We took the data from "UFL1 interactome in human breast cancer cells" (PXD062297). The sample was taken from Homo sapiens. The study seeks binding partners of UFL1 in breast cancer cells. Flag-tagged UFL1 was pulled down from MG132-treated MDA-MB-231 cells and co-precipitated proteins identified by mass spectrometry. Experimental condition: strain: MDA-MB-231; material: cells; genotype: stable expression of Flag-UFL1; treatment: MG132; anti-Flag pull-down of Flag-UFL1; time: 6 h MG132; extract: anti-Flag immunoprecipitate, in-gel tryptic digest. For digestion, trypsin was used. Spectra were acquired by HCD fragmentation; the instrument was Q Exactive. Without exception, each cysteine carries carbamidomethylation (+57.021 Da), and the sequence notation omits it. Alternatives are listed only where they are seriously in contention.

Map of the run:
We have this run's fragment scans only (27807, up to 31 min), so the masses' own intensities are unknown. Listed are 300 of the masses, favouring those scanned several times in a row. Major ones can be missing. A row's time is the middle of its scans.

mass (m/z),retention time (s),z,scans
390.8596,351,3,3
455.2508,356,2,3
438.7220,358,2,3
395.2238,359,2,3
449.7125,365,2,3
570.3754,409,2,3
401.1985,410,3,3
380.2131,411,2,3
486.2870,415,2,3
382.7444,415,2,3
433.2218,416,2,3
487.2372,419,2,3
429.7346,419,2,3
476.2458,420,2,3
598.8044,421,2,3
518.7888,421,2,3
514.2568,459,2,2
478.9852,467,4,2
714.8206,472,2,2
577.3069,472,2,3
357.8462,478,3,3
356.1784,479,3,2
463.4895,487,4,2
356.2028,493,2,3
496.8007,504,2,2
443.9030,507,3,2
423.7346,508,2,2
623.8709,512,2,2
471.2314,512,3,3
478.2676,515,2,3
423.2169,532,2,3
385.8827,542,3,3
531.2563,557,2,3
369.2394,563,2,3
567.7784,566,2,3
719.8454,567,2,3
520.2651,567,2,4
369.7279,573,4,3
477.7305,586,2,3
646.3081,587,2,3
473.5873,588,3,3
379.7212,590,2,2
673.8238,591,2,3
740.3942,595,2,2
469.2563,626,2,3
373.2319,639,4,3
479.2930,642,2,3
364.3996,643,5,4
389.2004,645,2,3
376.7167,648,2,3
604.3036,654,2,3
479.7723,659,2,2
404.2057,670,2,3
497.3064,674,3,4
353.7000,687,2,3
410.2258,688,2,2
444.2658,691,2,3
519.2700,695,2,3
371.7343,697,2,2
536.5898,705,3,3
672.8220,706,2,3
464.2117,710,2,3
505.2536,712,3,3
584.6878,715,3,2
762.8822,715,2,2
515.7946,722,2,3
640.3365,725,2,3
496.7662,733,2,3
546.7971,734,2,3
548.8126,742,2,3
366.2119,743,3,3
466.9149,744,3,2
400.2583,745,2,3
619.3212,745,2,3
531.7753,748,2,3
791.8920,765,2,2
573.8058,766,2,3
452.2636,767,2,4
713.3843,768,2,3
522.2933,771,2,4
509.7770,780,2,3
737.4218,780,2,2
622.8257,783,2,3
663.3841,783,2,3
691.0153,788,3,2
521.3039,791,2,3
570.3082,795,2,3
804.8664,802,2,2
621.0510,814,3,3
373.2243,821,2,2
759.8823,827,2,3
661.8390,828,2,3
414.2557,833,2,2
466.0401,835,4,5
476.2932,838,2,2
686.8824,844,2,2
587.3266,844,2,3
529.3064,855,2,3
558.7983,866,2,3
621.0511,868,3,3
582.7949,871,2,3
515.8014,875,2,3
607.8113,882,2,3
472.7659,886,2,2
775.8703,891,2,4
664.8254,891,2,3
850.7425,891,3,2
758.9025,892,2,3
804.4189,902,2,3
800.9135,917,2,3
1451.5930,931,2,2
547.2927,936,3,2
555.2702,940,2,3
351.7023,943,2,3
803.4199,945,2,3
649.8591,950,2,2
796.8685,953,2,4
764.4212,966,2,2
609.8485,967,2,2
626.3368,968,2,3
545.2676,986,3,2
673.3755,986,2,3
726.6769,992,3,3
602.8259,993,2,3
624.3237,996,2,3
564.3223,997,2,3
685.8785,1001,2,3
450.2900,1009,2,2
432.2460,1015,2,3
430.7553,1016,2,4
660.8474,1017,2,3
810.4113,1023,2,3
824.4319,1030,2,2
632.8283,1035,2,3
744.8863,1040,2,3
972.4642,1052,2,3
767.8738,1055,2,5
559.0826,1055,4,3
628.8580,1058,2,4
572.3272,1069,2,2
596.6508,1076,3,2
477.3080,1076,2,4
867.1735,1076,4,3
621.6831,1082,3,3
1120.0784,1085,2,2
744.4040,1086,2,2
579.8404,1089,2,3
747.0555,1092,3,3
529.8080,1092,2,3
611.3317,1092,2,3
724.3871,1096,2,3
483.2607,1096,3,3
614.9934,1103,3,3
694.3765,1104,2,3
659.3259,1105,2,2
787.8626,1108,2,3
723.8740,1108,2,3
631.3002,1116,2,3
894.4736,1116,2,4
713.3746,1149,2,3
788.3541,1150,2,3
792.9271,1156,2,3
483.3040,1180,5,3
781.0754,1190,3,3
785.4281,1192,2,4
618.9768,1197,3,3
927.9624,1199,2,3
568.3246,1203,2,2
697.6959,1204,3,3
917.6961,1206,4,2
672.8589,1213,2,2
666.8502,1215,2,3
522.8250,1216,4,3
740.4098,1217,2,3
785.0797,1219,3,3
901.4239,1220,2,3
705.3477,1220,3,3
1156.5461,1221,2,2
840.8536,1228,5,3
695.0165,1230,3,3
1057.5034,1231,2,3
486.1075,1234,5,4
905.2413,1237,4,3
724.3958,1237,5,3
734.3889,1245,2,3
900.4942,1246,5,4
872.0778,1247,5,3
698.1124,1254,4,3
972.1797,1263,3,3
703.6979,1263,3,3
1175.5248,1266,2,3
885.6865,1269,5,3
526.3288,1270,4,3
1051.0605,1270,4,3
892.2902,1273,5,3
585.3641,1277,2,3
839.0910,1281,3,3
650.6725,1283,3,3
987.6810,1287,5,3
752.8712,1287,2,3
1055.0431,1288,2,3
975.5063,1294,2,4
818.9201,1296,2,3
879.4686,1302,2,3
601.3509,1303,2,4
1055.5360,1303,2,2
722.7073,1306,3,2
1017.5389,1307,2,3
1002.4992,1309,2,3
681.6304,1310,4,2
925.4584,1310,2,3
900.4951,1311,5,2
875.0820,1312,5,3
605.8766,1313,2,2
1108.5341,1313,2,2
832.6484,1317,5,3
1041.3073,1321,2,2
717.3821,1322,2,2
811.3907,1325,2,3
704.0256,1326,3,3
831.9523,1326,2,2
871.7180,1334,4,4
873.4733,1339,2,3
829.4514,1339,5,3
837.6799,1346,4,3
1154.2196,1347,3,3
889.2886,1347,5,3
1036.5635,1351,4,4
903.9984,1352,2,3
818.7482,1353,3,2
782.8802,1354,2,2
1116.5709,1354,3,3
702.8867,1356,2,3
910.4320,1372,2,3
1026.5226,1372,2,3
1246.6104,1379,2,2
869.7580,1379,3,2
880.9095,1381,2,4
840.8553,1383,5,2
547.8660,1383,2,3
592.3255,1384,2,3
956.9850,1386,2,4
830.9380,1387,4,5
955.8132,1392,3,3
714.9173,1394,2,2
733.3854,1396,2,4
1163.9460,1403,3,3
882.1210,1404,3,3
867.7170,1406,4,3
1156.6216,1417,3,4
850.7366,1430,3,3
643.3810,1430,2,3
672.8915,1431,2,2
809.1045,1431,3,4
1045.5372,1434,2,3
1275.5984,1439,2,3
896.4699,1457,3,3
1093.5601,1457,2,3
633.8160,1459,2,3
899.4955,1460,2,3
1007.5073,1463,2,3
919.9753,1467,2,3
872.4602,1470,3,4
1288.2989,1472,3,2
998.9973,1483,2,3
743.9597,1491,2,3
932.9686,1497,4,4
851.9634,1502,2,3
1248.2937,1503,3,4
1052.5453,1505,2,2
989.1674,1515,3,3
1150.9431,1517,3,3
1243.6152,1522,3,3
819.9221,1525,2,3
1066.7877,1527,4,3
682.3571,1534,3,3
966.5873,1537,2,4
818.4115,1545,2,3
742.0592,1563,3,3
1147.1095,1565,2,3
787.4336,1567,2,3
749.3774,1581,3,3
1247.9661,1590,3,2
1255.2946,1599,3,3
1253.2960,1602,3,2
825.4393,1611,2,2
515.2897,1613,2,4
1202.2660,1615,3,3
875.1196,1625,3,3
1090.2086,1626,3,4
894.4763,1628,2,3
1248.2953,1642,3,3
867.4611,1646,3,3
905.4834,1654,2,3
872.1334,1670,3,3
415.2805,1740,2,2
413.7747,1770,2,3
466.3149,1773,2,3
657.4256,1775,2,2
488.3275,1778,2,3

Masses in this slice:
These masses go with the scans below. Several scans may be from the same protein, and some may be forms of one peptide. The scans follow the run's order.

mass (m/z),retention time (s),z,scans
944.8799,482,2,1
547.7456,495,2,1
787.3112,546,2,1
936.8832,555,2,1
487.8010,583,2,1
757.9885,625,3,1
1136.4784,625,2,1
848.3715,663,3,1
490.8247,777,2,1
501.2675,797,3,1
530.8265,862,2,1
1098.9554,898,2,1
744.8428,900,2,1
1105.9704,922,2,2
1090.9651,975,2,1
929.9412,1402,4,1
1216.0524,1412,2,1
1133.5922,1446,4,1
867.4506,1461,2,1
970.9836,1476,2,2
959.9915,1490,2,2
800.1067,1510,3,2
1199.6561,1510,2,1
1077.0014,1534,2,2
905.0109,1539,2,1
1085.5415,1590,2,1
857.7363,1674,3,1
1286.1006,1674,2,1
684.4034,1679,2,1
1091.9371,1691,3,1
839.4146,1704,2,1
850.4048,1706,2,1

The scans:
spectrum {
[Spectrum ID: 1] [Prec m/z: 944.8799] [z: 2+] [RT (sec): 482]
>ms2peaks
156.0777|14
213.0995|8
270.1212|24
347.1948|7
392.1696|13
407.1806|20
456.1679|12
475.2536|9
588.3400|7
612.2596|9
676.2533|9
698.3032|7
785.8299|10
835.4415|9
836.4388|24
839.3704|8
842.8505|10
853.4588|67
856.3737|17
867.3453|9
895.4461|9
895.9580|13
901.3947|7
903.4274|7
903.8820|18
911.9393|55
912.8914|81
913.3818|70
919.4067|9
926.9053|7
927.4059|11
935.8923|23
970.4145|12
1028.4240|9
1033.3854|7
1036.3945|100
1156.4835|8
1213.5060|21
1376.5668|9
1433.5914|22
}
Fragment ions: 156.0777 (y1) | 213.0995 (y2) | 270.1212 (y3) | 407.1806 (y4) | 698.3032 (y7) | 856.3737 (y9) | 1028.4240 (y11) | 1156.4835 (y13) | 1213.5060 (y14) | 1376.5668 (y15) | 1433.5914 (y16) | 785.8299 (y17^2+) | 842.8505 (y19^2+) | 456.1679 (b5) | 676.2533 (b7) | 1033.3854 (b12) | 867.3453 (b20^2+) | 392.1696 (b5-CH4SO) | 612.2596 (b7-CH4SO)
Candidate: GM(ox)GGHGYGGAGDASSGFHGGH
Confidence: 99%
Not ruled out: none found

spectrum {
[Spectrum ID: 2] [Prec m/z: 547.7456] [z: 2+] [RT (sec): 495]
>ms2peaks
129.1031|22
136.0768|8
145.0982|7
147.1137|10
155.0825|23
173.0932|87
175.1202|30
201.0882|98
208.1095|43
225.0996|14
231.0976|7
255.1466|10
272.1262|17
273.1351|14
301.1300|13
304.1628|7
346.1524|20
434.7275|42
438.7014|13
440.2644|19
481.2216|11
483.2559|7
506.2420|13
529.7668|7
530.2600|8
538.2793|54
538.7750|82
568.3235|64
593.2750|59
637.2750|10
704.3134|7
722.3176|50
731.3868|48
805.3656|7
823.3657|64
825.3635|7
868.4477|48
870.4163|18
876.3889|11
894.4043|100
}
Fragment ions: 175.1202 (y1) | 304.1628 (y2) | 894.4043 (y8) | 201.0882 (b2) | 876.3889 (y8-H2O) | 438.7014 (y8-H2O^2+) | 173.0932 (a2) | 272.1262 (internal AAE)
Candidate: AEM(ox)TAAAEER
Confidence: 90%
Not ruled out: none found

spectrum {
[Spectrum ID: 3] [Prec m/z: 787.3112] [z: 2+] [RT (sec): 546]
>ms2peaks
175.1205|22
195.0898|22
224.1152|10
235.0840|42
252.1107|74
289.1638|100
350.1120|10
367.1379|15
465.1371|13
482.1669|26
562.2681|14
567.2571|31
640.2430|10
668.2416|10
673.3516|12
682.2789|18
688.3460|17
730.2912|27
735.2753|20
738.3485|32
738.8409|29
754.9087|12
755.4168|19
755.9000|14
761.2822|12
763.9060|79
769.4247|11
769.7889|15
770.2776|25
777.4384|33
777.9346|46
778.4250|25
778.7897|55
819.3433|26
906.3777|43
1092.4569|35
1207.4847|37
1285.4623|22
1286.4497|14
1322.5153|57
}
Fragment ions: 175.1205 (y1) | 289.1638 (y2) | 567.2571 (y4) | 682.2789 (y5) | 819.3433 (y6) | 906.3777 (y7) | 1092.4569 (y8) | 1207.4847 (y9) | 1322.5153 (y10) | 730.2912 (y11^2+) | 252.1107 (b2) | 367.1379 (b3) | 482.1669 (b4) | 668.2416 (b5) | 1285.4623 (b10) | 235.0840 (b2-NH3) | 350.1120 (b3-NH3) | 465.1371 (b4-NH3) | 224.1152 (a2) | 778.7897 (precursor-NH3^2+)
Candidate: NHDDWSHDYDNR
Confidence: 99%
Not ruled out: none found

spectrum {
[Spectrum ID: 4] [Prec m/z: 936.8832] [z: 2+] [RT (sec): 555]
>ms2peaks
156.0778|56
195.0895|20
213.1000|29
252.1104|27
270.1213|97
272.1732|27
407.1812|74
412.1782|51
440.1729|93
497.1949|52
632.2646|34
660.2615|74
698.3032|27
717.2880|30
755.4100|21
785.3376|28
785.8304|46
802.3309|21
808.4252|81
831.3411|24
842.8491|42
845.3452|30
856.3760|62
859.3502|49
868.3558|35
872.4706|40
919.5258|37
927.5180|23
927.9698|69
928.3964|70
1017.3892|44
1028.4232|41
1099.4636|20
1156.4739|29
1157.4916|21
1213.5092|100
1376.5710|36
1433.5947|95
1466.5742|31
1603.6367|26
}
Compared with scan 1, this peptide measures about 15.99 Da lighter. The peaks in common include scan 1's y9, y11, y13, y14, y15, y16, y17^2+ and y19^2+. Shifted by that mass, divided by the ion's charge: scan 1's b5 to 440.1729, b7 to 660.2615, b12 to 1017.3892, b20^2+ to 859.3502.
Fragment ions: 156.0778 (y1) | 213.1000 (y2) | 270.1213 (y3) | 407.1812 (y4) | 698.3032 (y7) | 785.3376 (y8) | 856.3760 (y9) | 1028.4232 (y11) | 1099.4636 (y12) | 1156.4739 (y13) | 1213.5092 (y14) | 1376.5710 (y15) | 1433.5947 (y16) | 785.8304 (y17^2+) | 842.8491 (y19^2+) | 440.1729 (b5) | 497.1949 (b6) | 660.2615 (b7) | 717.2880 (b8) | 845.3452 (b10) | 1017.3892 (b12) | 1466.5742 (b17) | 1603.6367 (b18) | 802.3309 (b18^2+) | 859.3502 (b20^2+) | 195.0895 (y2-H2O) | 252.1104 (y3-H2O) | 412.1782 (a5) | 632.2646 (a7)
Candidate: GMGGHGYGGAGDASSGFHGGH
Confidence: 99%
Not ruled out: none found

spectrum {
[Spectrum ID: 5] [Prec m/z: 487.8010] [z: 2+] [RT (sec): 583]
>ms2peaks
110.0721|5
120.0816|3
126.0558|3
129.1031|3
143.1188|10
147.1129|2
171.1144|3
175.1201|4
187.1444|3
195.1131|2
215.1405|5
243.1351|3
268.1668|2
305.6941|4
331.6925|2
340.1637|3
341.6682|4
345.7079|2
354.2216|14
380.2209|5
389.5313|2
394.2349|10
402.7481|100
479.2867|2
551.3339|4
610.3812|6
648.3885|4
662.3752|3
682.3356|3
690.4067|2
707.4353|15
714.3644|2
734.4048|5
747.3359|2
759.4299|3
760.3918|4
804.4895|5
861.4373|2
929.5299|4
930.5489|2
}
Fragment ions: 175.1201 (y1) | 662.3752 (y5) | 331.6925 (y5^2+) | 479.2867 (precursor-NH3^2+) | 110.0721 (imm. H)
Candidate: RRPRPHR
Confidence: 60%
Not ruled out: RRHRPPR (confidence 25%); something else (confidence 15%)

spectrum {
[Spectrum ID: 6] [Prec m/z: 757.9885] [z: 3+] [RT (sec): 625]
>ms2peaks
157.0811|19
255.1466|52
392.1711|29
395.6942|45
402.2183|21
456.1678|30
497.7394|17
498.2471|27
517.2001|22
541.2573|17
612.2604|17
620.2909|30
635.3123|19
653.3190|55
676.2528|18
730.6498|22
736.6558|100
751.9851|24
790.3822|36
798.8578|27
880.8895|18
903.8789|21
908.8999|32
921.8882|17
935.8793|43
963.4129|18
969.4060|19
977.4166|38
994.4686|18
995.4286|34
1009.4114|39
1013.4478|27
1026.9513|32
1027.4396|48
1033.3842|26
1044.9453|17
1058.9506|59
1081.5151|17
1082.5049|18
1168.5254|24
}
Against scan 1, this peptide measures about 383.20 Da heavier. The peaks in common include that scan's b5, b7 and b12. Shifted by that mass, divided by the ion's charge: scan 1's b20^2+ to 1058.9506 (b23^2+ here), y3 to 653.3190 (y6 here), y4 to 790.3822 (y7 here), y7 to 1081.5151 (y10 here), y17^2+ to 977.4166 (y20^2+ here).
Fragment ions: 255.1466 (y2) | 402.2183 (y3) | 653.3190 (y6) | 790.3822 (y7) | 395.6942 (y7^2+) | 994.4686 (y9) | 497.7394 (y9^2+) | 1081.5151 (y10) | 541.2573 (y10^2+) | 1168.5254 (y11) | 620.2909 (y12^2+) | 798.8578 (y17^2+) | 908.8999 (y19^2+) | 977.4166 (y20^2+) | 456.1678 (b5) | 676.2528 (b7) | 1033.3842 (b12) | 517.2001 (b12^2+) | 935.8793 (b21^2+) | 1009.4114 (b22^2+) | 1058.9506 (b23^2+) | 392.1711 (b5-CH4SO) | 612.2604 (b7-CH4SO) | 736.6558 (precursor-CH4SO^3+) | 751.9851 (precursor-H2O^3+)
Candidate: GM(ox)GGHGYGGAGDASSGFHGGHFVH
Confidence: 95%
Not ruled out: none found

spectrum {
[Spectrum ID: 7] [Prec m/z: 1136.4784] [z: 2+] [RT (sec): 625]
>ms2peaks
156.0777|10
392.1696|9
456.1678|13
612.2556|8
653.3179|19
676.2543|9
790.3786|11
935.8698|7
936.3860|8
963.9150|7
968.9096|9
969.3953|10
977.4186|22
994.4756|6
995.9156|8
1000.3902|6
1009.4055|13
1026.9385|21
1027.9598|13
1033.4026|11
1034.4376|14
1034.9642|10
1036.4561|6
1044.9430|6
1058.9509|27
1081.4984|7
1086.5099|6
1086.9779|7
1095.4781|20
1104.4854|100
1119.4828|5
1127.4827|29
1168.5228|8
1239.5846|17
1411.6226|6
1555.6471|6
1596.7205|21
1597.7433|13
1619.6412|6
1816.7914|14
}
The same neutral mass as scan 6, at another charge and at about the same time. The peaks in common include that scan's b22^2+, b23^2+, y6, y7, y9, y10, y11 and y20^2+.
Fragment ions: 156.0777 (y1) | 653.3179 (y6) | 790.3786 (y7) | 994.4756 (y9) | 1081.4984 (y10) | 1168.5228 (y11) | 1239.5846 (y12) | 1411.6226 (y14) | 1596.7205 (y17) | 1816.7914 (y19) | 977.4186 (y20^2+) | 1034.4376 (y22^2+) | 456.1678 (b5) | 676.2543 (b7) | 1033.4026 (b12) | 1619.6412 (b18) | 935.8698 (b21^2+) | 1009.4055 (b22^2+) | 1058.9509 (b23^2+) | 392.1696 (b5-CH4SO) | 612.2556 (b7-CH4SO) | 1555.6471 (b18-CH4SO) | 1000.3902 (b22-H2O^2+) | 1104.4854 (precursor-CH4SO^2+) | 1127.4827 (precursor-H2O^2+)
Candidate: GM(ox)GGHGYGGAGDASSGFHGGHFVH
Confidence: 99%
Not ruled out: none found

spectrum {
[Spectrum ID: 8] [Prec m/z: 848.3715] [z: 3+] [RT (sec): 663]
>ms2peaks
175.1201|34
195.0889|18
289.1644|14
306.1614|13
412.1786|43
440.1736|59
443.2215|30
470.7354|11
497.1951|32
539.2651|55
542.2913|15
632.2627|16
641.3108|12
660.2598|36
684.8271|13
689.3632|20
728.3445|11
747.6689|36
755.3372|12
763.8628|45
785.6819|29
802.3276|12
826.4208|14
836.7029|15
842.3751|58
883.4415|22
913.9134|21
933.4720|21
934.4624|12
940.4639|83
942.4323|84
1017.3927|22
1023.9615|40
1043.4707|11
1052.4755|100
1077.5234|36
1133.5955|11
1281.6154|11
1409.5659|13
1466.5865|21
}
Relative to scan 4, the neutral mass is about 670.34 Da heavier. Recurring here: scan 4's b5, b6, b7, b12, b17 and b18^2+. Shifted by that mass: that scan's y1 to 826.4208 (y6 here), y2 to 883.4415 (y7 here), y3 to 940.4639 (y8 here), y4 to 1077.5234 (y9 here).
Fragment ions: 175.1201 (y1) | 306.1614 (y2) | 443.2215 (y3) | 542.2913 (y4) | 689.3632 (y5) | 826.4208 (y6) | 883.4415 (y7) | 940.4639 (y8) | 470.7354 (y8^2+) | 1077.5234 (y9) | 539.2651 (y9^2+) | 1281.6154 (y11) | 641.3108 (y11^2+) | 684.8271 (y12^2+) | 728.3445 (y13^2+) | 763.8628 (y14^2+) | 913.9134 (y18^2+) | 942.4323 (y19^2+) | 1023.9615 (y20^2+) | 1052.4755 (y21^2+) | 785.6819 (y24^3+) | 440.1736 (b5) | 497.1951 (b6) | 660.2598 (b7) | 1017.3927 (b12) | 1466.5865 (b17) | 802.3276 (b18^2+) | 1043.4707 (y21-H2O^2+) | 412.1786 (a5) | 632.2627 (a7) | 842.3751 (precursor-H2O^3+) | 195.0889 (internal GH)
Candidate: GMGGHGYGGAGDASSGFHGGHFVHMR
Confidence: 99%
Not ruled out: none found

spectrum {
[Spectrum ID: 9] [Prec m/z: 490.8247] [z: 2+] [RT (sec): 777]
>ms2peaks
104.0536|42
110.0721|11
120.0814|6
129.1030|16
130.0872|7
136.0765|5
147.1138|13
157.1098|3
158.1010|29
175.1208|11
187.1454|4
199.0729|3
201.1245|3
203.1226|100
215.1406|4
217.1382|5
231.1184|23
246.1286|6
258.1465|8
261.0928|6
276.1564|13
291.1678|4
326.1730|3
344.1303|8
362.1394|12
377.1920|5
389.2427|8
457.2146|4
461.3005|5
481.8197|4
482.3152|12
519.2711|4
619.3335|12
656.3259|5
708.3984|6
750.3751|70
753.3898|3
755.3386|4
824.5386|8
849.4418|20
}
Fragment ions: 175.1208 (y1) | 824.5386 (y7) | 157.1098 (y1-H2O) | 481.8197 (precursor-H2O^2+) | 482.3152 (precursor-NH3^2+)
Candidate: RPVLQVLR
Confidence: 60%
Not ruled out: RLHLSKVK (confidence 5%); something else (confidence 35%)

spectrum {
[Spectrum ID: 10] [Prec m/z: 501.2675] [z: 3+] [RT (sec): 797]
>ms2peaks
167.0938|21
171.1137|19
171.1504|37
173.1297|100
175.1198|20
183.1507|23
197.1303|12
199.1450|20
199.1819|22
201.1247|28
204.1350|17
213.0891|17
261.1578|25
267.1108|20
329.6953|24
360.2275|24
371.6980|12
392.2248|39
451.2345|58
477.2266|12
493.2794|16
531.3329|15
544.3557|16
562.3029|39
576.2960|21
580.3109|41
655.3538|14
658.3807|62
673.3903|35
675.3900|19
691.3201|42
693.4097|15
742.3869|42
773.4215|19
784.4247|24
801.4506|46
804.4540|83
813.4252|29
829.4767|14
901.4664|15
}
Fragment ions: none
Candidate: unidentified

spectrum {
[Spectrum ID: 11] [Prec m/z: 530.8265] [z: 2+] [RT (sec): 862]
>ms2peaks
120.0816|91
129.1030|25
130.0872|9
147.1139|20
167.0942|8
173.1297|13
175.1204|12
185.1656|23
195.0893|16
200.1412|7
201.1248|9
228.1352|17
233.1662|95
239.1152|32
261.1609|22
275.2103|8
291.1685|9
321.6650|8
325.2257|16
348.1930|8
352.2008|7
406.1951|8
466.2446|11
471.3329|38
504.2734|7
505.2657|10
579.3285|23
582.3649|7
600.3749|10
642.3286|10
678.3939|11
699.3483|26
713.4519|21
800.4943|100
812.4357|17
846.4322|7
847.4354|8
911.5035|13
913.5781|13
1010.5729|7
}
Fragment ions: 147.1139 (y1) | 275.2103 (y2) | 471.3329 (y4) | 600.3749 (y5) | 800.4943 (y7) | 913.5781 (y8) | 261.1609 (b2) | 348.1930 (b3) | 129.1030 (y1-H2O) | 130.0872 (y1-NH3) | 582.3649 (y5-H2O) | 233.1662 (a2) | 173.1297 (internal LS-CO) | 201.1248 (internal LS) | 325.2257 (internal PVK) | 120.0816 (imm. F)
Candidate: FLSLEPVKK
Confidence: 99%
Not ruled out: none found

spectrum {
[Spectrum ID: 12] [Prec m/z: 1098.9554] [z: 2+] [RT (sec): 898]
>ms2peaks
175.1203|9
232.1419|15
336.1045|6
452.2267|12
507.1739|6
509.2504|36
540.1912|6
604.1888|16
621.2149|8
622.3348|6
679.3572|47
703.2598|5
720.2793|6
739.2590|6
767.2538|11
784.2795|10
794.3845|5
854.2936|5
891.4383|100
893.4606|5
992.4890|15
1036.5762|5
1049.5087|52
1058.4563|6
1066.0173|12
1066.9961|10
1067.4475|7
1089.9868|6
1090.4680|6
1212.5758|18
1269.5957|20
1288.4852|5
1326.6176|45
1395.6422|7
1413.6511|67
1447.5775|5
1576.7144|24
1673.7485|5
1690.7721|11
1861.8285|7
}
Fragment ions: 175.1203 (y1) | 232.1419 (y2) | 452.2267 (y4) | 509.2504 (y5) | 622.3348 (y6) | 679.3572 (y7) | 794.3845 (y8) | 891.4383 (y9) | 992.4890 (y10) | 1049.5087 (y11) | 1212.5758 (y12) | 1269.5957 (y13) | 1326.6176 (y14) | 1413.6511 (y15) | 1576.7144 (y16) | 1690.7721 (y17) | 1861.8285 (y19) | 336.1045 (b3) | 507.1739 (b5) | 621.2149 (b6) | 784.2795 (b7) | 1395.6422 (y15-H2O) | 604.1888 (b6-NH3) | 720.2793 (b7-CH4SO) | 767.2538 (b7-NH3) | 854.2936 (b8-NH3) | 1288.4852 (b13-H2O)
Candidate: MGM(ox)GNNYSGGYGTPDGLGGYGR
Confidence: 55%
Not ruled out: M(ox)GMGNNYSGGYGTPDGLGGYGR (confidence 35%)

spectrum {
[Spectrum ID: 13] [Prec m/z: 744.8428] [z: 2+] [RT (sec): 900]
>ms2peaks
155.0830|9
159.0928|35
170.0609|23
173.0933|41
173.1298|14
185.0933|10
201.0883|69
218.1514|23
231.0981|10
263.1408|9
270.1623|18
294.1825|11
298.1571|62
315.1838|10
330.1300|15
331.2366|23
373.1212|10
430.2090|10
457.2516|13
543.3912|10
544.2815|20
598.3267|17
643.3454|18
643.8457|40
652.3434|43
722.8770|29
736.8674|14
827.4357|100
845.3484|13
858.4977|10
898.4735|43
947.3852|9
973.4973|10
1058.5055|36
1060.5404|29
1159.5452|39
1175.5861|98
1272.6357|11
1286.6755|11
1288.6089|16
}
Fragment ions: 294.1825 (y2) | 457.2516 (y3) | 544.2815 (y4) | 643.3454 (y5) | 827.4357 (y7) | 898.4735 (y8) | 1058.5055 (y9) | 1159.5452 (y10) | 1288.6089 (y11) | 201.0883 (b2) | 330.1300 (b3) | 173.0933 (a2) | 185.0933 (internal PS) | 231.0981 (internal ET)
Candidate: AEETCAPSVSYFK
Confidence: 99%
Not ruled out: none found

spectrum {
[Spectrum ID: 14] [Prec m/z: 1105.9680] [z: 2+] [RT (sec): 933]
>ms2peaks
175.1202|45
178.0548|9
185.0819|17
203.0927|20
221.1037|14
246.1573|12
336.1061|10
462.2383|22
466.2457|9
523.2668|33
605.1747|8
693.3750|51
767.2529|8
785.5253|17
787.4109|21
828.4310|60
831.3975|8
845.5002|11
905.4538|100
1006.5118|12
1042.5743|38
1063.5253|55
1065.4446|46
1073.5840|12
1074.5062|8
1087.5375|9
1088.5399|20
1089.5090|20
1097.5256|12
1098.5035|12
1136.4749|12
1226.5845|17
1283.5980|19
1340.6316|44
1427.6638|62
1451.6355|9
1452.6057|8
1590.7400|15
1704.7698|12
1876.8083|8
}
Fragment ions: 246.1573 (y2) | 466.2457 (y4) | 523.2668 (y5) | 693.3750 (y7) | 905.4538 (y9) | 1006.5118 (y10) | 1063.5253 (y11) | 1226.5845 (y12) | 1283.5980 (y13) | 1340.6316 (y14) | 1427.6638 (y15) | 1590.7400 (y16) | 1704.7698 (y17) | 336.1061 (b3) | 767.2529 (b7-NH3)
Candidate: MGM(ox)GNNYSGGYGTPDGLGGYGR(me)
Confidence: 45%
Not ruled out: M(ox)GMGNNYSGGYGTPDGLGGYGR(me) (confidence 40%); something else (confidence 15%)

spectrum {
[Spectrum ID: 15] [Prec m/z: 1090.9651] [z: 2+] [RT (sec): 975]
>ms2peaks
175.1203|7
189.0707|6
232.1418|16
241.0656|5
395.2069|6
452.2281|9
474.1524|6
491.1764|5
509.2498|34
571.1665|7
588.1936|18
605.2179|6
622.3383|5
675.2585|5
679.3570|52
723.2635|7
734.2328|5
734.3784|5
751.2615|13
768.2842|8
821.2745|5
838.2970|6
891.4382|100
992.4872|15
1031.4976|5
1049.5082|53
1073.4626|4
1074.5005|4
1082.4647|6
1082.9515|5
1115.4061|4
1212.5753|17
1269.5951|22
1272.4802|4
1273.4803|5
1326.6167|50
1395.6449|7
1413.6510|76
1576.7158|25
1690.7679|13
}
Fragment ions: 175.1203 (y1) | 232.1418 (y2) | 395.2069 (y3) | 452.2281 (y4) | 509.2498 (y5) | 622.3383 (y6) | 679.3570 (y7) | 891.4382 (y9) | 992.4872 (y10) | 1049.5082 (y11) | 1212.5753 (y12) | 1269.5951 (y13) | 1326.6167 (y14) | 1413.6510 (y15) | 1576.7158 (y16) | 1690.7679 (y17) | 189.0707 (b2) | 491.1764 (b5) | 605.2179 (b6) | 768.2842 (b7) | 1031.4976 (y11-H2O) | 1395.6449 (y15-H2O) | 474.1524 (b5-NH3) | 588.1936 (b6-NH3) | 751.2615 (b7-NH3) | 838.2970 (b8-NH3) | 1115.4061 (b11-NH3) | 1272.4802 (b13-H2O) | 1273.4803 (b13-NH3)
Candidate: MGMGNNYSGGYGTPDGLGGYGR
Confidence: 99%
Not ruled out: none found

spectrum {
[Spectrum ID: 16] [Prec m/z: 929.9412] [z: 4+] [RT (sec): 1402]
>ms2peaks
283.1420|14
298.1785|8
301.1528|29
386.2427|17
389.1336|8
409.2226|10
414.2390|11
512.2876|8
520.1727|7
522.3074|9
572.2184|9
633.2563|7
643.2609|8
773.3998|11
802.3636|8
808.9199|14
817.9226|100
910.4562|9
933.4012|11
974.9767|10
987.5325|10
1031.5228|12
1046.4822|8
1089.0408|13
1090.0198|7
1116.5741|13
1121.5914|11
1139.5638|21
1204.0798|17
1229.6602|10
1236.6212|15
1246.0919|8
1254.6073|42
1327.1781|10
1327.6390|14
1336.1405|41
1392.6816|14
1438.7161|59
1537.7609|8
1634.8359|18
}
Fragment ions: 512.2876 (y4) | 773.3998 (y6) | 987.5325 (y8) | 1116.5741 (y9) | 1229.6602 (y10) | 910.4562 (y15^2+) | 974.9767 (y16^2+) | 1031.5228 (y17^2+) | 1089.0408 (y18^2+) | 1139.5638 (y19^2+) | 1204.0798 (y20^2+) | 1254.6073 (y21^2+) | 1336.1405 (y22^2+) | 1392.6816 (y23^2+) | 301.1528 (b3) | 414.2390 (b4) | 802.3636 (b8) | 933.4012 (b9) | 1046.4822 (b10) | 1246.0919 (y21-NH3^2+) | 1327.6390 (y22-NH3^2+) | 283.1420 (b3-H2O) | 386.2427 (a4) | 389.1336 (internal SADD)
Candidate: VSNISADDMLYTETDLEESMDKIETINFHEVK
Confidence: 99%
Not ruled out: none found

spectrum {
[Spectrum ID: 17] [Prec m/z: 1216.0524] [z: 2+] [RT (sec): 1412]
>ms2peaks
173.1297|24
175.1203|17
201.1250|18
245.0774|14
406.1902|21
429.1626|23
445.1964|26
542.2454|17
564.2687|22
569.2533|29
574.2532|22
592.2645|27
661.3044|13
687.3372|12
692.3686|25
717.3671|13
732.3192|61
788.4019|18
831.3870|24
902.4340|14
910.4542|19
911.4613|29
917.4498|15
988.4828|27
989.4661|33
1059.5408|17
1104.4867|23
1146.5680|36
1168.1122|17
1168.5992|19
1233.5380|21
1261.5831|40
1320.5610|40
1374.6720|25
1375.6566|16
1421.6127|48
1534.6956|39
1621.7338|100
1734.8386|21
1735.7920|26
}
Fragment ions: 175.1203 (y1) | 406.1902 (y3) | 569.2533 (y4) | 732.3192 (y5) | 831.3870 (y6) | 902.4340 (y7) | 989.4661 (y8) | 1104.4867 (y9) | 1233.5380 (y10) | 1320.5610 (y11) | 1421.6127 (y12) | 1534.6956 (y13) | 1621.7338 (y14) | 173.1297 (internal SL-CO) | 201.1250 (internal SL) | 245.0774 (internal ED)
Candidate: TYM(ox)ELRSLTSEDSAVYYCAR
Confidence: 99%
Not ruled out: none found

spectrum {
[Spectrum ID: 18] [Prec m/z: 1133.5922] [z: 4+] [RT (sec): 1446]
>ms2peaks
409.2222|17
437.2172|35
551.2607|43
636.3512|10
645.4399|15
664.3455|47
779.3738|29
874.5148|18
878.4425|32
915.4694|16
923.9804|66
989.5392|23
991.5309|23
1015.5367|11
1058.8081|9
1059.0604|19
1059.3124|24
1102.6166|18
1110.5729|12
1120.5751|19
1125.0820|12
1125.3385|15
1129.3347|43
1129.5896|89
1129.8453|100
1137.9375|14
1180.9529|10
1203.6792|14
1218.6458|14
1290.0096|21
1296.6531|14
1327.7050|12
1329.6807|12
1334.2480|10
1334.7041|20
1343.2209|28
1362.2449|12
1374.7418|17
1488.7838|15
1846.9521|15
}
Fragment ions: none
Candidate: unknown

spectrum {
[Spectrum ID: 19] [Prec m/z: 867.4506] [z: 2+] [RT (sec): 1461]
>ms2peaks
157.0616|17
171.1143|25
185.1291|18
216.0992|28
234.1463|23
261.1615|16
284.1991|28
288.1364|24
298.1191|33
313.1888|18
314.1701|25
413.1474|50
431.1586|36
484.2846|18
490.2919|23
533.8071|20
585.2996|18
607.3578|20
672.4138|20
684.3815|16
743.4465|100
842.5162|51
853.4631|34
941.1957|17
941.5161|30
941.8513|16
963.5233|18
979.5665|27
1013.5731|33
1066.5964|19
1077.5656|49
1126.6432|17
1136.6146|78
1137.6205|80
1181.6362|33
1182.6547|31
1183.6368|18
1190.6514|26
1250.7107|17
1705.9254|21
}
Fragment ions: 234.1463 (y2) | 607.3578 (y5) | 963.5233 (y8) | 1077.5656 (y9) | 1190.6514 (y10) | 431.1586 (b3) | 1013.5731 (y9-CH4SO) | 298.1191 (b2-H2O) | 413.1474 (b3-H2O) | 288.1364 (a2)
Candidate: EWDLLNENIM(ox)LLSK
Confidence: 90%
Not ruled out: none found

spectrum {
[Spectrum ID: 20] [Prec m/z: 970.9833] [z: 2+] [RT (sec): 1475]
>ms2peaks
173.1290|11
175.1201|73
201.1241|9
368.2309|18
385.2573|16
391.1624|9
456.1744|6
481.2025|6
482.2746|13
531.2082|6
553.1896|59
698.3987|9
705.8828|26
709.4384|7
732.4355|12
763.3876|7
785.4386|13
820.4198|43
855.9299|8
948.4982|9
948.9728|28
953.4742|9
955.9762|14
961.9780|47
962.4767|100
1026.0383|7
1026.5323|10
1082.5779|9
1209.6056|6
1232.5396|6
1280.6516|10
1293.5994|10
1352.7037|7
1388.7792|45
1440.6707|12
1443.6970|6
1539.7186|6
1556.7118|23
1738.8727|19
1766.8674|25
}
Fragment ions: none
Candidate: no confident match

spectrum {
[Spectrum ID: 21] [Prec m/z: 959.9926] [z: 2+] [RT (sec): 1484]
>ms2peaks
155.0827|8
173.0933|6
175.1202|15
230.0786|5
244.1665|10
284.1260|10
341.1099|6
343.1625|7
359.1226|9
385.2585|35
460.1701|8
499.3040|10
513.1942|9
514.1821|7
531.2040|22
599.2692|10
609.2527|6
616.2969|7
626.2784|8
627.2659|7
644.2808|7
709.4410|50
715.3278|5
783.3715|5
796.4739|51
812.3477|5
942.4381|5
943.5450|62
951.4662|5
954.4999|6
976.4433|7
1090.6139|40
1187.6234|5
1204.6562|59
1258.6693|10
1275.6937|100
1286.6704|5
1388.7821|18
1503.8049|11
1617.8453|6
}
Fragment ions: 175.1202 (y1) | 385.2585 (y3) | 499.3040 (y4) | 709.4410 (y6) | 796.4739 (y7) | 943.5450 (y8) | 1090.6139 (y9) | 1204.6562 (y10) | 1275.6937 (y11) | 1388.7821 (y12) | 1503.8049 (y13) | 1617.8453 (y14) | 173.0933 (b2) | 531.2040 (b5) | 715.3278 (b7) | 976.4433 (b9) | 1187.6234 (y10-NH3) | 1258.6693 (y11-NH3) | 155.0827 (b2-H2O) | 284.1260 (b3-H2O) | 513.1942 (b5-H2O) | 514.1821 (b5-NH3) | 626.2784 (b6-H2O) | 627.2659 (b6-NH3) | 812.3477 (b8-NH3) | 230.0786 (internal ND) | 341.1099 (internal END-H2O) | 343.1625 (internal NDI) | 359.1226 (internal END) | 460.1701 (internal TEND)
Candidate: ATENDIANFFSPLNPIR
Confidence: 99%
Not ruled out: none found

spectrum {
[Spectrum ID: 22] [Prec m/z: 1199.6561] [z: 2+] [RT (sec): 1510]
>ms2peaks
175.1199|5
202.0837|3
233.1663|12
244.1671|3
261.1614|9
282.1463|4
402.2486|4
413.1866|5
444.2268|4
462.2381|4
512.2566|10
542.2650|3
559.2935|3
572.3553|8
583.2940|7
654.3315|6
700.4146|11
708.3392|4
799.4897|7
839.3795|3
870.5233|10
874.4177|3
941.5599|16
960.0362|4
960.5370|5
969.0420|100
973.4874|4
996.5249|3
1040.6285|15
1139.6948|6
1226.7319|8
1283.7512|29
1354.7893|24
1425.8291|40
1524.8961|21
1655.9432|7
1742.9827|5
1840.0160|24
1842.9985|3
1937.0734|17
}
Fragment ions: 175.1199 (y1) | 402.2486 (y3) | 572.3553 (y5) | 700.4146 (y6) | 799.4897 (y7) | 870.5233 (y8) | 941.5599 (y9) | 1040.6285 (y10) | 1139.6948 (y11) | 1226.7319 (y12) | 1283.7512 (y13) | 1354.7893 (y14) | 1425.8291 (y15) | 1524.8961 (y16) | 1655.9432 (y17) | 1742.9827 (y18) | 1840.0160 (y19) | 1937.0734 (y20) | 969.0420 (y20^2+) | 261.1614 (b2) | 462.2381 (b4) | 559.2935 (b5) | 874.4177 (b8) | 973.4874 (b9) | 960.0362 (y20-H2O^2+) | 960.5370 (y20-NH3^2+) | 444.2268 (b4-H2O) | 542.2650 (b5-NH3) | 233.1663 (a2) | 202.0837 (internal SN) | 282.1463 (internal PPS) | 413.1866 (internal PPSM) | 512.2566 (internal PPSMV) | 583.2940 (internal PPSMVA)
Candidate: FISNPPSMVAAGSVVAAVQGLNLR
Confidence: 99%
Not ruled out: none found

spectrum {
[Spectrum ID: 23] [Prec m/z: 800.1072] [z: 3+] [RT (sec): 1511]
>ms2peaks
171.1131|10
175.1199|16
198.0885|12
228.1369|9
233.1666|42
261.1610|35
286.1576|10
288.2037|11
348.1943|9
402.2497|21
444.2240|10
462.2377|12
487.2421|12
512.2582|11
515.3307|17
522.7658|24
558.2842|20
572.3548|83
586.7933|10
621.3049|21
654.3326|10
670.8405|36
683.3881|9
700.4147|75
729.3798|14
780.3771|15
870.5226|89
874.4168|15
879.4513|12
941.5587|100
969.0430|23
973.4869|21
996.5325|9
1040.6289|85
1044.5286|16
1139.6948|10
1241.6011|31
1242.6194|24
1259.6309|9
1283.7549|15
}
Same neutral mass as scan 22, at another charge and at about the same time. The peaks in common include that scan's y5, y6, y8, y9, y10, y11, y13 and y20^2+.
Fragment ions: 175.1199 (y1) | 288.2037 (y2) | 402.2497 (y3) | 515.3307 (y4) | 572.3548 (y5) | 700.4147 (y6) | 870.5226 (y8) | 941.5587 (y9) | 1040.6289 (y10) | 1139.6948 (y11) | 1283.7549 (y13) | 969.0430 (y20^2+) | 261.1610 (b2) | 348.1943 (b3) | 462.2377 (b4) | 874.4168 (b8) | 973.4869 (b9) | 1044.5286 (b10) | 1259.6309 (b13) | 683.3881 (y6-NH3) | 444.2240 (b4-H2O) | 1241.6011 (b13-H2O) | 233.1666 (a2) | 171.1131 (internal VA) | 228.1369 (internal VQ) | 512.2582 (internal PPSMV)
Candidate: FISNPPSMVAAGSVVAAVQGLNLR
Confidence: 99%
Not ruled out: none found

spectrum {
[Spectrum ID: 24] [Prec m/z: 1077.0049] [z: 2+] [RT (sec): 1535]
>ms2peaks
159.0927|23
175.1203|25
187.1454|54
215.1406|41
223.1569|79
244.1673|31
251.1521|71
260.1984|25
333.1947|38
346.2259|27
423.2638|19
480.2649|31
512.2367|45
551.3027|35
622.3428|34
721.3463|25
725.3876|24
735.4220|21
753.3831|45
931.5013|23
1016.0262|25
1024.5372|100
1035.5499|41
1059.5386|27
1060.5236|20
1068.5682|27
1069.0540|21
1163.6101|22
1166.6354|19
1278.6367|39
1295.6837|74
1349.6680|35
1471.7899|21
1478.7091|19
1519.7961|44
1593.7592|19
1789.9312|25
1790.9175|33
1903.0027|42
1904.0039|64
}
Fragment ions: 333.1947 (y2) | 480.2649 (y3) | 551.3027 (y4) | 622.3428 (y5) | 735.4220 (y6) | 1035.5499 (y9) | 1163.6101 (y10) | 1278.6367 (y11) | 1349.6680 (y12) | 1478.7091 (y13) | 1593.7592 (y14) | 215.1406 (b2) | 187.1454 (a2) | 159.0927 (imm. W)
Candidate: TLTDEDEADQGGWLAAFWK
Confidence: 99%
Not ruled out: none found

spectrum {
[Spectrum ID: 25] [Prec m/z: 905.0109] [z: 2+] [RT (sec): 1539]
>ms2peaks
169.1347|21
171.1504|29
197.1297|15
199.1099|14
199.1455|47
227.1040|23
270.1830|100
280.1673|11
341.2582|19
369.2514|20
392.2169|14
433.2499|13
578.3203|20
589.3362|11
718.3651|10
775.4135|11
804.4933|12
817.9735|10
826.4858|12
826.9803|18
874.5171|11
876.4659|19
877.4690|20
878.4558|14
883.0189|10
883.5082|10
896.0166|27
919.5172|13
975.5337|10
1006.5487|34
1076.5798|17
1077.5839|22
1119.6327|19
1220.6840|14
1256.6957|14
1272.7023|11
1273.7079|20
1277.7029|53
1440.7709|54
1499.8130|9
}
Fragment ions: 392.2169 (y4) | 578.3203 (y6) | 804.4933 (y8) | 919.5172 (y9) | 1006.5487 (y10) | 1119.6327 (y11) | 1220.6840 (y12) | 1277.7029 (y13) | 1440.7709 (y14) | 199.1455 (b2) | 270.1830 (b3) | 369.2514 (b4) | 589.3362 (b6) | 171.1504 (a2) | 341.2582 (a4) | 433.2499 (internal VAVY)
Candidate: VVAVYGTLSDLLSVASSK
Confidence: 99%
Not ruled out: none found

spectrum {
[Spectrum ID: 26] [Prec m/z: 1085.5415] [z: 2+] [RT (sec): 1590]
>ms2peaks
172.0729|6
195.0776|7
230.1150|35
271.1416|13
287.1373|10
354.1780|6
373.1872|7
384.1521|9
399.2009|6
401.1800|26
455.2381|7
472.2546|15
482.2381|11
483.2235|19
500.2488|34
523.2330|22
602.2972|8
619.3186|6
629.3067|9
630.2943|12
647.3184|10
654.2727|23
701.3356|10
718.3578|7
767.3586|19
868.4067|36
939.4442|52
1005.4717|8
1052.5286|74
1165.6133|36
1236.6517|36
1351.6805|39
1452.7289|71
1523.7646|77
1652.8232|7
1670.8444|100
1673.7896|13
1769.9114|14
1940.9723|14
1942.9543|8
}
Fragment ions: 523.2330 (y4) | 654.2727 (y5) | 767.3586 (y6) | 868.4067 (y7) | 939.4442 (y8) | 1052.5286 (y9) | 1165.6133 (y10) | 1236.6517 (y11) | 1351.6805 (y12) | 1452.7289 (y13) | 1523.7646 (y14) | 1670.8444 (y15) | 1769.9114 (y16) | 1940.9723 (y18) | 230.1150 (b2) | 287.1373 (b3) | 401.1800 (b4) | 500.2488 (b5) | 647.3184 (b6) | 718.3578 (b7) | 1005.4717 (b10) | 1652.8232 (y15-H2O) | 384.1521 (b4-NH3) | 482.2381 (b5-H2O) | 483.2235 (b5-NH3) | 629.3067 (b6-H2O) | 630.2943 (b6-NH3) | 701.3356 (b7-NH3) | 373.1872 (a4) | 472.2546 (a5) | 172.0729 (internal GN) | 271.1416 (internal GNV) | 399.2009 (internal QGNV)
Candidate: TQGNVFATDAILATLMSCTR
Confidence: 99%
Not ruled out: none found

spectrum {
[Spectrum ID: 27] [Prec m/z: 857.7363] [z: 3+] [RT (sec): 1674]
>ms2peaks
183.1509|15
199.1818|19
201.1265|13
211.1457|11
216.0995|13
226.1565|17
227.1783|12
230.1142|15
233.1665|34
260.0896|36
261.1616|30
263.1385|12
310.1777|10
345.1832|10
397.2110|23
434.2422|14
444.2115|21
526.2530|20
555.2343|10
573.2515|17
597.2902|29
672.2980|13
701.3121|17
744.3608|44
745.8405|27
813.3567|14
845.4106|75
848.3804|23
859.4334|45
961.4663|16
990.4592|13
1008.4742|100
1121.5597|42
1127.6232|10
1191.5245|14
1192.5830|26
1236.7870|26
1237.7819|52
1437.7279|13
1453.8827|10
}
Fragment ions: 310.1777 (y2) | 397.2110 (y3) | 526.2530 (y4) | 597.2902 (y5) | 744.3608 (y6) | 845.4106 (y7) | 1008.4742 (y8) | 1121.5597 (y9) | 1192.5830 (y10) | 260.0896 (b3) | 444.2115 (b5) | 573.2515 (b6) | 701.3121 (b7) | 848.3804 (b8) | 961.4663 (b9) | 1191.5245 (b11) | 990.4592 (y8-H2O) | 233.1665 (internal FL-CO) | 261.1616 (internal FL)
Candidate: SGDLAEQFLDDSTALYTFAESYK
Confidence: 99%
Not ruled out: none found

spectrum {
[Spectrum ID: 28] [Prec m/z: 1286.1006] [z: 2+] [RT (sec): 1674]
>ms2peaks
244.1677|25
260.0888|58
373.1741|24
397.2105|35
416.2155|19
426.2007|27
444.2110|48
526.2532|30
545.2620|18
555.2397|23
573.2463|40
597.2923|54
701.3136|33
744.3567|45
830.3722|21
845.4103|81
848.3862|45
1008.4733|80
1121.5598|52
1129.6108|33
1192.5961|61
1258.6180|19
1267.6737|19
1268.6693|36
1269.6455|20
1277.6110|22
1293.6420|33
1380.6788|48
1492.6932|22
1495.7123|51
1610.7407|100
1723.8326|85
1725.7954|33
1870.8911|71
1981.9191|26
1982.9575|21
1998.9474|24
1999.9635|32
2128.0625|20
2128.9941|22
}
Same neutral mass as scan 27, at another charge and at about the same time. Shared peaks include scan 27's y3, y4, y5, y6, y7, y8, y9 and y10.
Fragment ions: 397.2105 (y3) | 526.2532 (y4) | 597.2923 (y5) | 744.3567 (y6) | 845.4103 (y7) | 1008.4733 (y8) | 1121.5598 (y9) | 1192.5961 (y10) | 1293.6420 (y11) | 1380.6788 (y12) | 1495.7123 (y13) | 1610.7407 (y14) | 1723.8326 (y15) | 1870.8911 (y16) | 1998.9474 (y17) | 260.0888 (b3) | 373.1741 (b4) | 444.2110 (b5) | 701.3136 (b7) | 848.3862 (b8) | 1981.9191 (y17-NH3) | 426.2007 (b5-H2O) | 555.2397 (b6-H2O) | 830.3722 (b8-H2O) | 416.2155 (a5) | 1999.9635 (y17 M+1)
Candidate: SGDLAEQFLDDSTALYTFAESYK
Confidence: 99%
Not ruled out: none found

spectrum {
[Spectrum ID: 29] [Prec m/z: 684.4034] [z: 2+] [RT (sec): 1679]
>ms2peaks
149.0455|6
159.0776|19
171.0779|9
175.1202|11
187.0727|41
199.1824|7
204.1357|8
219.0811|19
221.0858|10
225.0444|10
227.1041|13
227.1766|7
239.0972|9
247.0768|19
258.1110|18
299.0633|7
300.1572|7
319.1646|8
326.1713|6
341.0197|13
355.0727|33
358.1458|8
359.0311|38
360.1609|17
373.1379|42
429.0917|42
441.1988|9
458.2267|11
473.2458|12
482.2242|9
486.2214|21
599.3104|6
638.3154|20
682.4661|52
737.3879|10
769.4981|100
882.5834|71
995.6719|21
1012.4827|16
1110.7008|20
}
Fragment ions: 175.1202 (y1) | 682.4661 (y6) | 769.4981 (y7) | 882.5834 (y8) | 995.6719 (y9) | 1110.7008 (y10) | 187.0727 (b2) | 258.1110 (b3) | 373.1379 (b4) | 486.2214 (b5) | 599.3104 (b6) | 159.0776 (a2) | 458.2267 (a5) | 199.1824 (internal LL-CO) | 227.1766 (internal LL) | 300.1572 (internal ADL)
Candidate: DAADLLSPLALLR
Confidence: 99%
Not ruled out: none found

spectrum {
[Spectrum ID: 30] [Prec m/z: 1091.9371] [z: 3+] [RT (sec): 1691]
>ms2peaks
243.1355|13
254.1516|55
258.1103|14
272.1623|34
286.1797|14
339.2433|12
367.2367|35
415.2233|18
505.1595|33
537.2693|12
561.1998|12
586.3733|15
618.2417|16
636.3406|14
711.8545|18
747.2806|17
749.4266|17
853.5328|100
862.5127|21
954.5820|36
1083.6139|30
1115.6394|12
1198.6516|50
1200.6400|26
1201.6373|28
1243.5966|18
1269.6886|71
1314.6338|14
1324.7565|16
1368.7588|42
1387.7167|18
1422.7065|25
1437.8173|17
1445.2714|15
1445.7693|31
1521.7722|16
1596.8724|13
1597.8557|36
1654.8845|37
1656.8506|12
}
Fragment ions: none
Candidate: unassigned

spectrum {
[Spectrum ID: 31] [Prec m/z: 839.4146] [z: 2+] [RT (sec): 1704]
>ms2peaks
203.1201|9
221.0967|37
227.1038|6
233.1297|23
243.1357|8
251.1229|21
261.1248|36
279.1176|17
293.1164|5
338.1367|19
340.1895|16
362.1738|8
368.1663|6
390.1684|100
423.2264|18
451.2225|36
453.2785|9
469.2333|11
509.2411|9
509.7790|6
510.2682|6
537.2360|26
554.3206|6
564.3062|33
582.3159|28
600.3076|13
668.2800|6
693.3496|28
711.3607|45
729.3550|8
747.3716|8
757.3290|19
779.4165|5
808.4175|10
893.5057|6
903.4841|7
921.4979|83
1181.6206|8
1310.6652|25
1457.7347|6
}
Fragment ions: 221.0967 (y2) | 368.1663 (y3) | 757.3290 (y6) | 227.1038 (b2) | 469.2333 (b4) | 582.3159 (b5) | 711.3607 (b6) | 808.4175 (b7) | 921.4979 (b8) | 1181.6206 (b10) | 1310.6652 (b11) | 1457.7347 (b12) | 338.1367 (b3-H2O) | 451.2225 (b4-H2O) | 564.3062 (b5-H2O) | 693.3496 (b6-H2O) | 903.4841 (b8-H2O) | 554.3206 (a5) | 893.5057 (a8) | 233.1297 (internal PY-CO) | 243.1357 (internal EL) | 251.1229 (internal FM-CO) | 261.1248 (internal PY) | 279.1176 (internal FM) | 293.1164 (internal YE) | 340.1895 (internal PEL) | 390.1684 (internal PYE) | 537.2360 (internal PYEF) | 600.3076 (internal PIPYE) | 668.2800 (internal PYEFM) | 747.3716 (internal PIPYEF)
Candidate: EPELLEPIPYEFMA
Confidence: 99%
Not ruled out: none found

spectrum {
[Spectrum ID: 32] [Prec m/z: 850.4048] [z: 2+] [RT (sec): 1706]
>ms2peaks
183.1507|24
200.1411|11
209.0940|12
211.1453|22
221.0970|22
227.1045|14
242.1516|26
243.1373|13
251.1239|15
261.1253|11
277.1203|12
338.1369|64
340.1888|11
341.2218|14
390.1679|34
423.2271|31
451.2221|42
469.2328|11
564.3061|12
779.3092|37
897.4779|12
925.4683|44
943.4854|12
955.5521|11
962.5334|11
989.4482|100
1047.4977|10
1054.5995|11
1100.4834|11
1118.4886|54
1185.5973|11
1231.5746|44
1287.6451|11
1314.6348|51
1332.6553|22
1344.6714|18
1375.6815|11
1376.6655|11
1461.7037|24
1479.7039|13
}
Against scan 31, the neutral mass is about 21.98 Da heavier. Recurring here: that scan's b2, b4 and y2. Shifted by that mass: scan 31's b12 to 1479.7039, y6 to 779.3092.
Fragment ions: 221.0970 (y2) | 779.3092 (y6) | 989.4482 (y8) | 1118.4886 (y9) | 1231.5746 (y10) | 1344.6714 (y11) | 227.1045 (b2) | 469.2328 (b4) | 1479.7039 (b12) | 1100.4834 (y9-H2O) | 209.0940 (b2-H2O) | 338.1369 (b3-H2O) | 451.2221 (b4-H2O) | 564.3061 (b5-H2O) | 1314.6348 (b11-H2O) | 1461.7037 (b12-H2O) | 183.1507 (internal PI-CO) | 211.1453 (internal PI) | 243.1373 (internal EL) | 261.1253 (internal PY) | 340.1888 (internal PEL)
Candidate: EPELLEPIPYEFMA, carrying a sodium ion in place of a proton (+21.982 Da) at an undetermined site
Confidence: 90%
Not ruled out: none found

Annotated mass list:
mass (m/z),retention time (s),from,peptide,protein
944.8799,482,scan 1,GM(ox)GGHGYGGAGDASSGFHGGH,HNRNPH3
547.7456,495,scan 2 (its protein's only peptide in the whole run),AEM(ox)TAAAEER,CEP290 (rests on one peptide)
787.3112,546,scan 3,NHDDWSHDYDNR,RBM7
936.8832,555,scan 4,GMGGHGYGGAGDASSGFHGGH,HNRNPH3
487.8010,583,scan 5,RRPRPHR (uncertain),"CENPU, if the peptide is right"
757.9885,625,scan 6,GM(ox)GGHGYGGAGDASSGFHGGHFVH,HNRNPH3
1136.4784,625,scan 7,GM(ox)GGHGYGGAGDASSGFHGGHFVH,HNRNPH3
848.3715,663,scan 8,GMGGHGYGGAGDASSGFHGGHFVHMR,HNRNPH3
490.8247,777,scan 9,RPVLQVLR (uncertain),"SSBP1, if the peptide is right"
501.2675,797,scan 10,unlabelled,-
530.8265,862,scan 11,FLSLEPVKK,CCND1
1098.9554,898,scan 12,MGM(ox)GNNYSGGYGTPDGLGGYGR (site uncertain),HNRNPH3
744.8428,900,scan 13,AEETCAPSVSYFK,CCND1
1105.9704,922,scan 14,MGM(ox)GNNYSGGYGTPDGLGGYGR(me) (site uncertain),HNRNPH3
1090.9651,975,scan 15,MGMGNNYSGGYGTPDGLGGYGR,HNRNPH3
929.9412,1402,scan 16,VSNISADDMLYTETDLEESMDKIETINFHEVK,CPSF3
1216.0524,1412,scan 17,TYM(ox)ELRSLTSEDSAVYYCAR,-
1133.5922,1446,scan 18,unlabelled,-
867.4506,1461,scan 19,EWDLLNENIM(ox)LLSK,PSMD12
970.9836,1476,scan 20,unlabelled,-
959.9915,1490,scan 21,ATENDIANFFSPLNPIR,HNRNPH3
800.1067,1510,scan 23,FISNPPSMVAAGSVVAAVQGLNLR,CCND1
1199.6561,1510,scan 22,FISNPPSMVAAGSVVAAVQGLNLR,CCND1
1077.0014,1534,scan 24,TLTDEDEADQGGWLAAFWK,NAT10
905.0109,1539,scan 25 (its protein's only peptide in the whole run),VVAVYGTLSDLLSVASSK,KCTD9 (rests on one peptide)
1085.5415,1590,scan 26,TQGNVFATDAILATLMSCTR,EIF3D
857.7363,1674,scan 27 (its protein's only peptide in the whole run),SGDLAEQFLDDSTALYTFAESYK,PLEK2 (rests on one peptide)
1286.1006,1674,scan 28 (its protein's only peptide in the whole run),SGDLAEQFLDDSTALYTFAESYK,PLEK2 (rests on one peptide)
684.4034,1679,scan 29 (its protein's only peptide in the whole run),DAADLLSPLALLR,MFSD10 (rests on one peptide)
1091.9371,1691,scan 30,unlabelled,-
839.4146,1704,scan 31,EPELLEPIPYEFMA,RPL21
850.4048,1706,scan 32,"EPELLEPIPYEFMA and a sodium ion in place of a proton (+21.982 Da), position not fixed by the fragments",RPL21

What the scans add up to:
- Scans 1, 4, 6, 7, 8, 12, 14, 15 and 21: 5 peptides of Heterogeneous nuclear ribonucleoprotein H3 (HNRNPH3, P31942). These scans cover residues 175-200, 206-222 and 302-323 of its 346 residues.
- Scans 11, 13, 22 and 23: 3 peptides of G1/S-specific cyclin-D1 (CCND1, P24385). These scans cover residues 34-46, 88-96 and 195-218 of its 295 residues.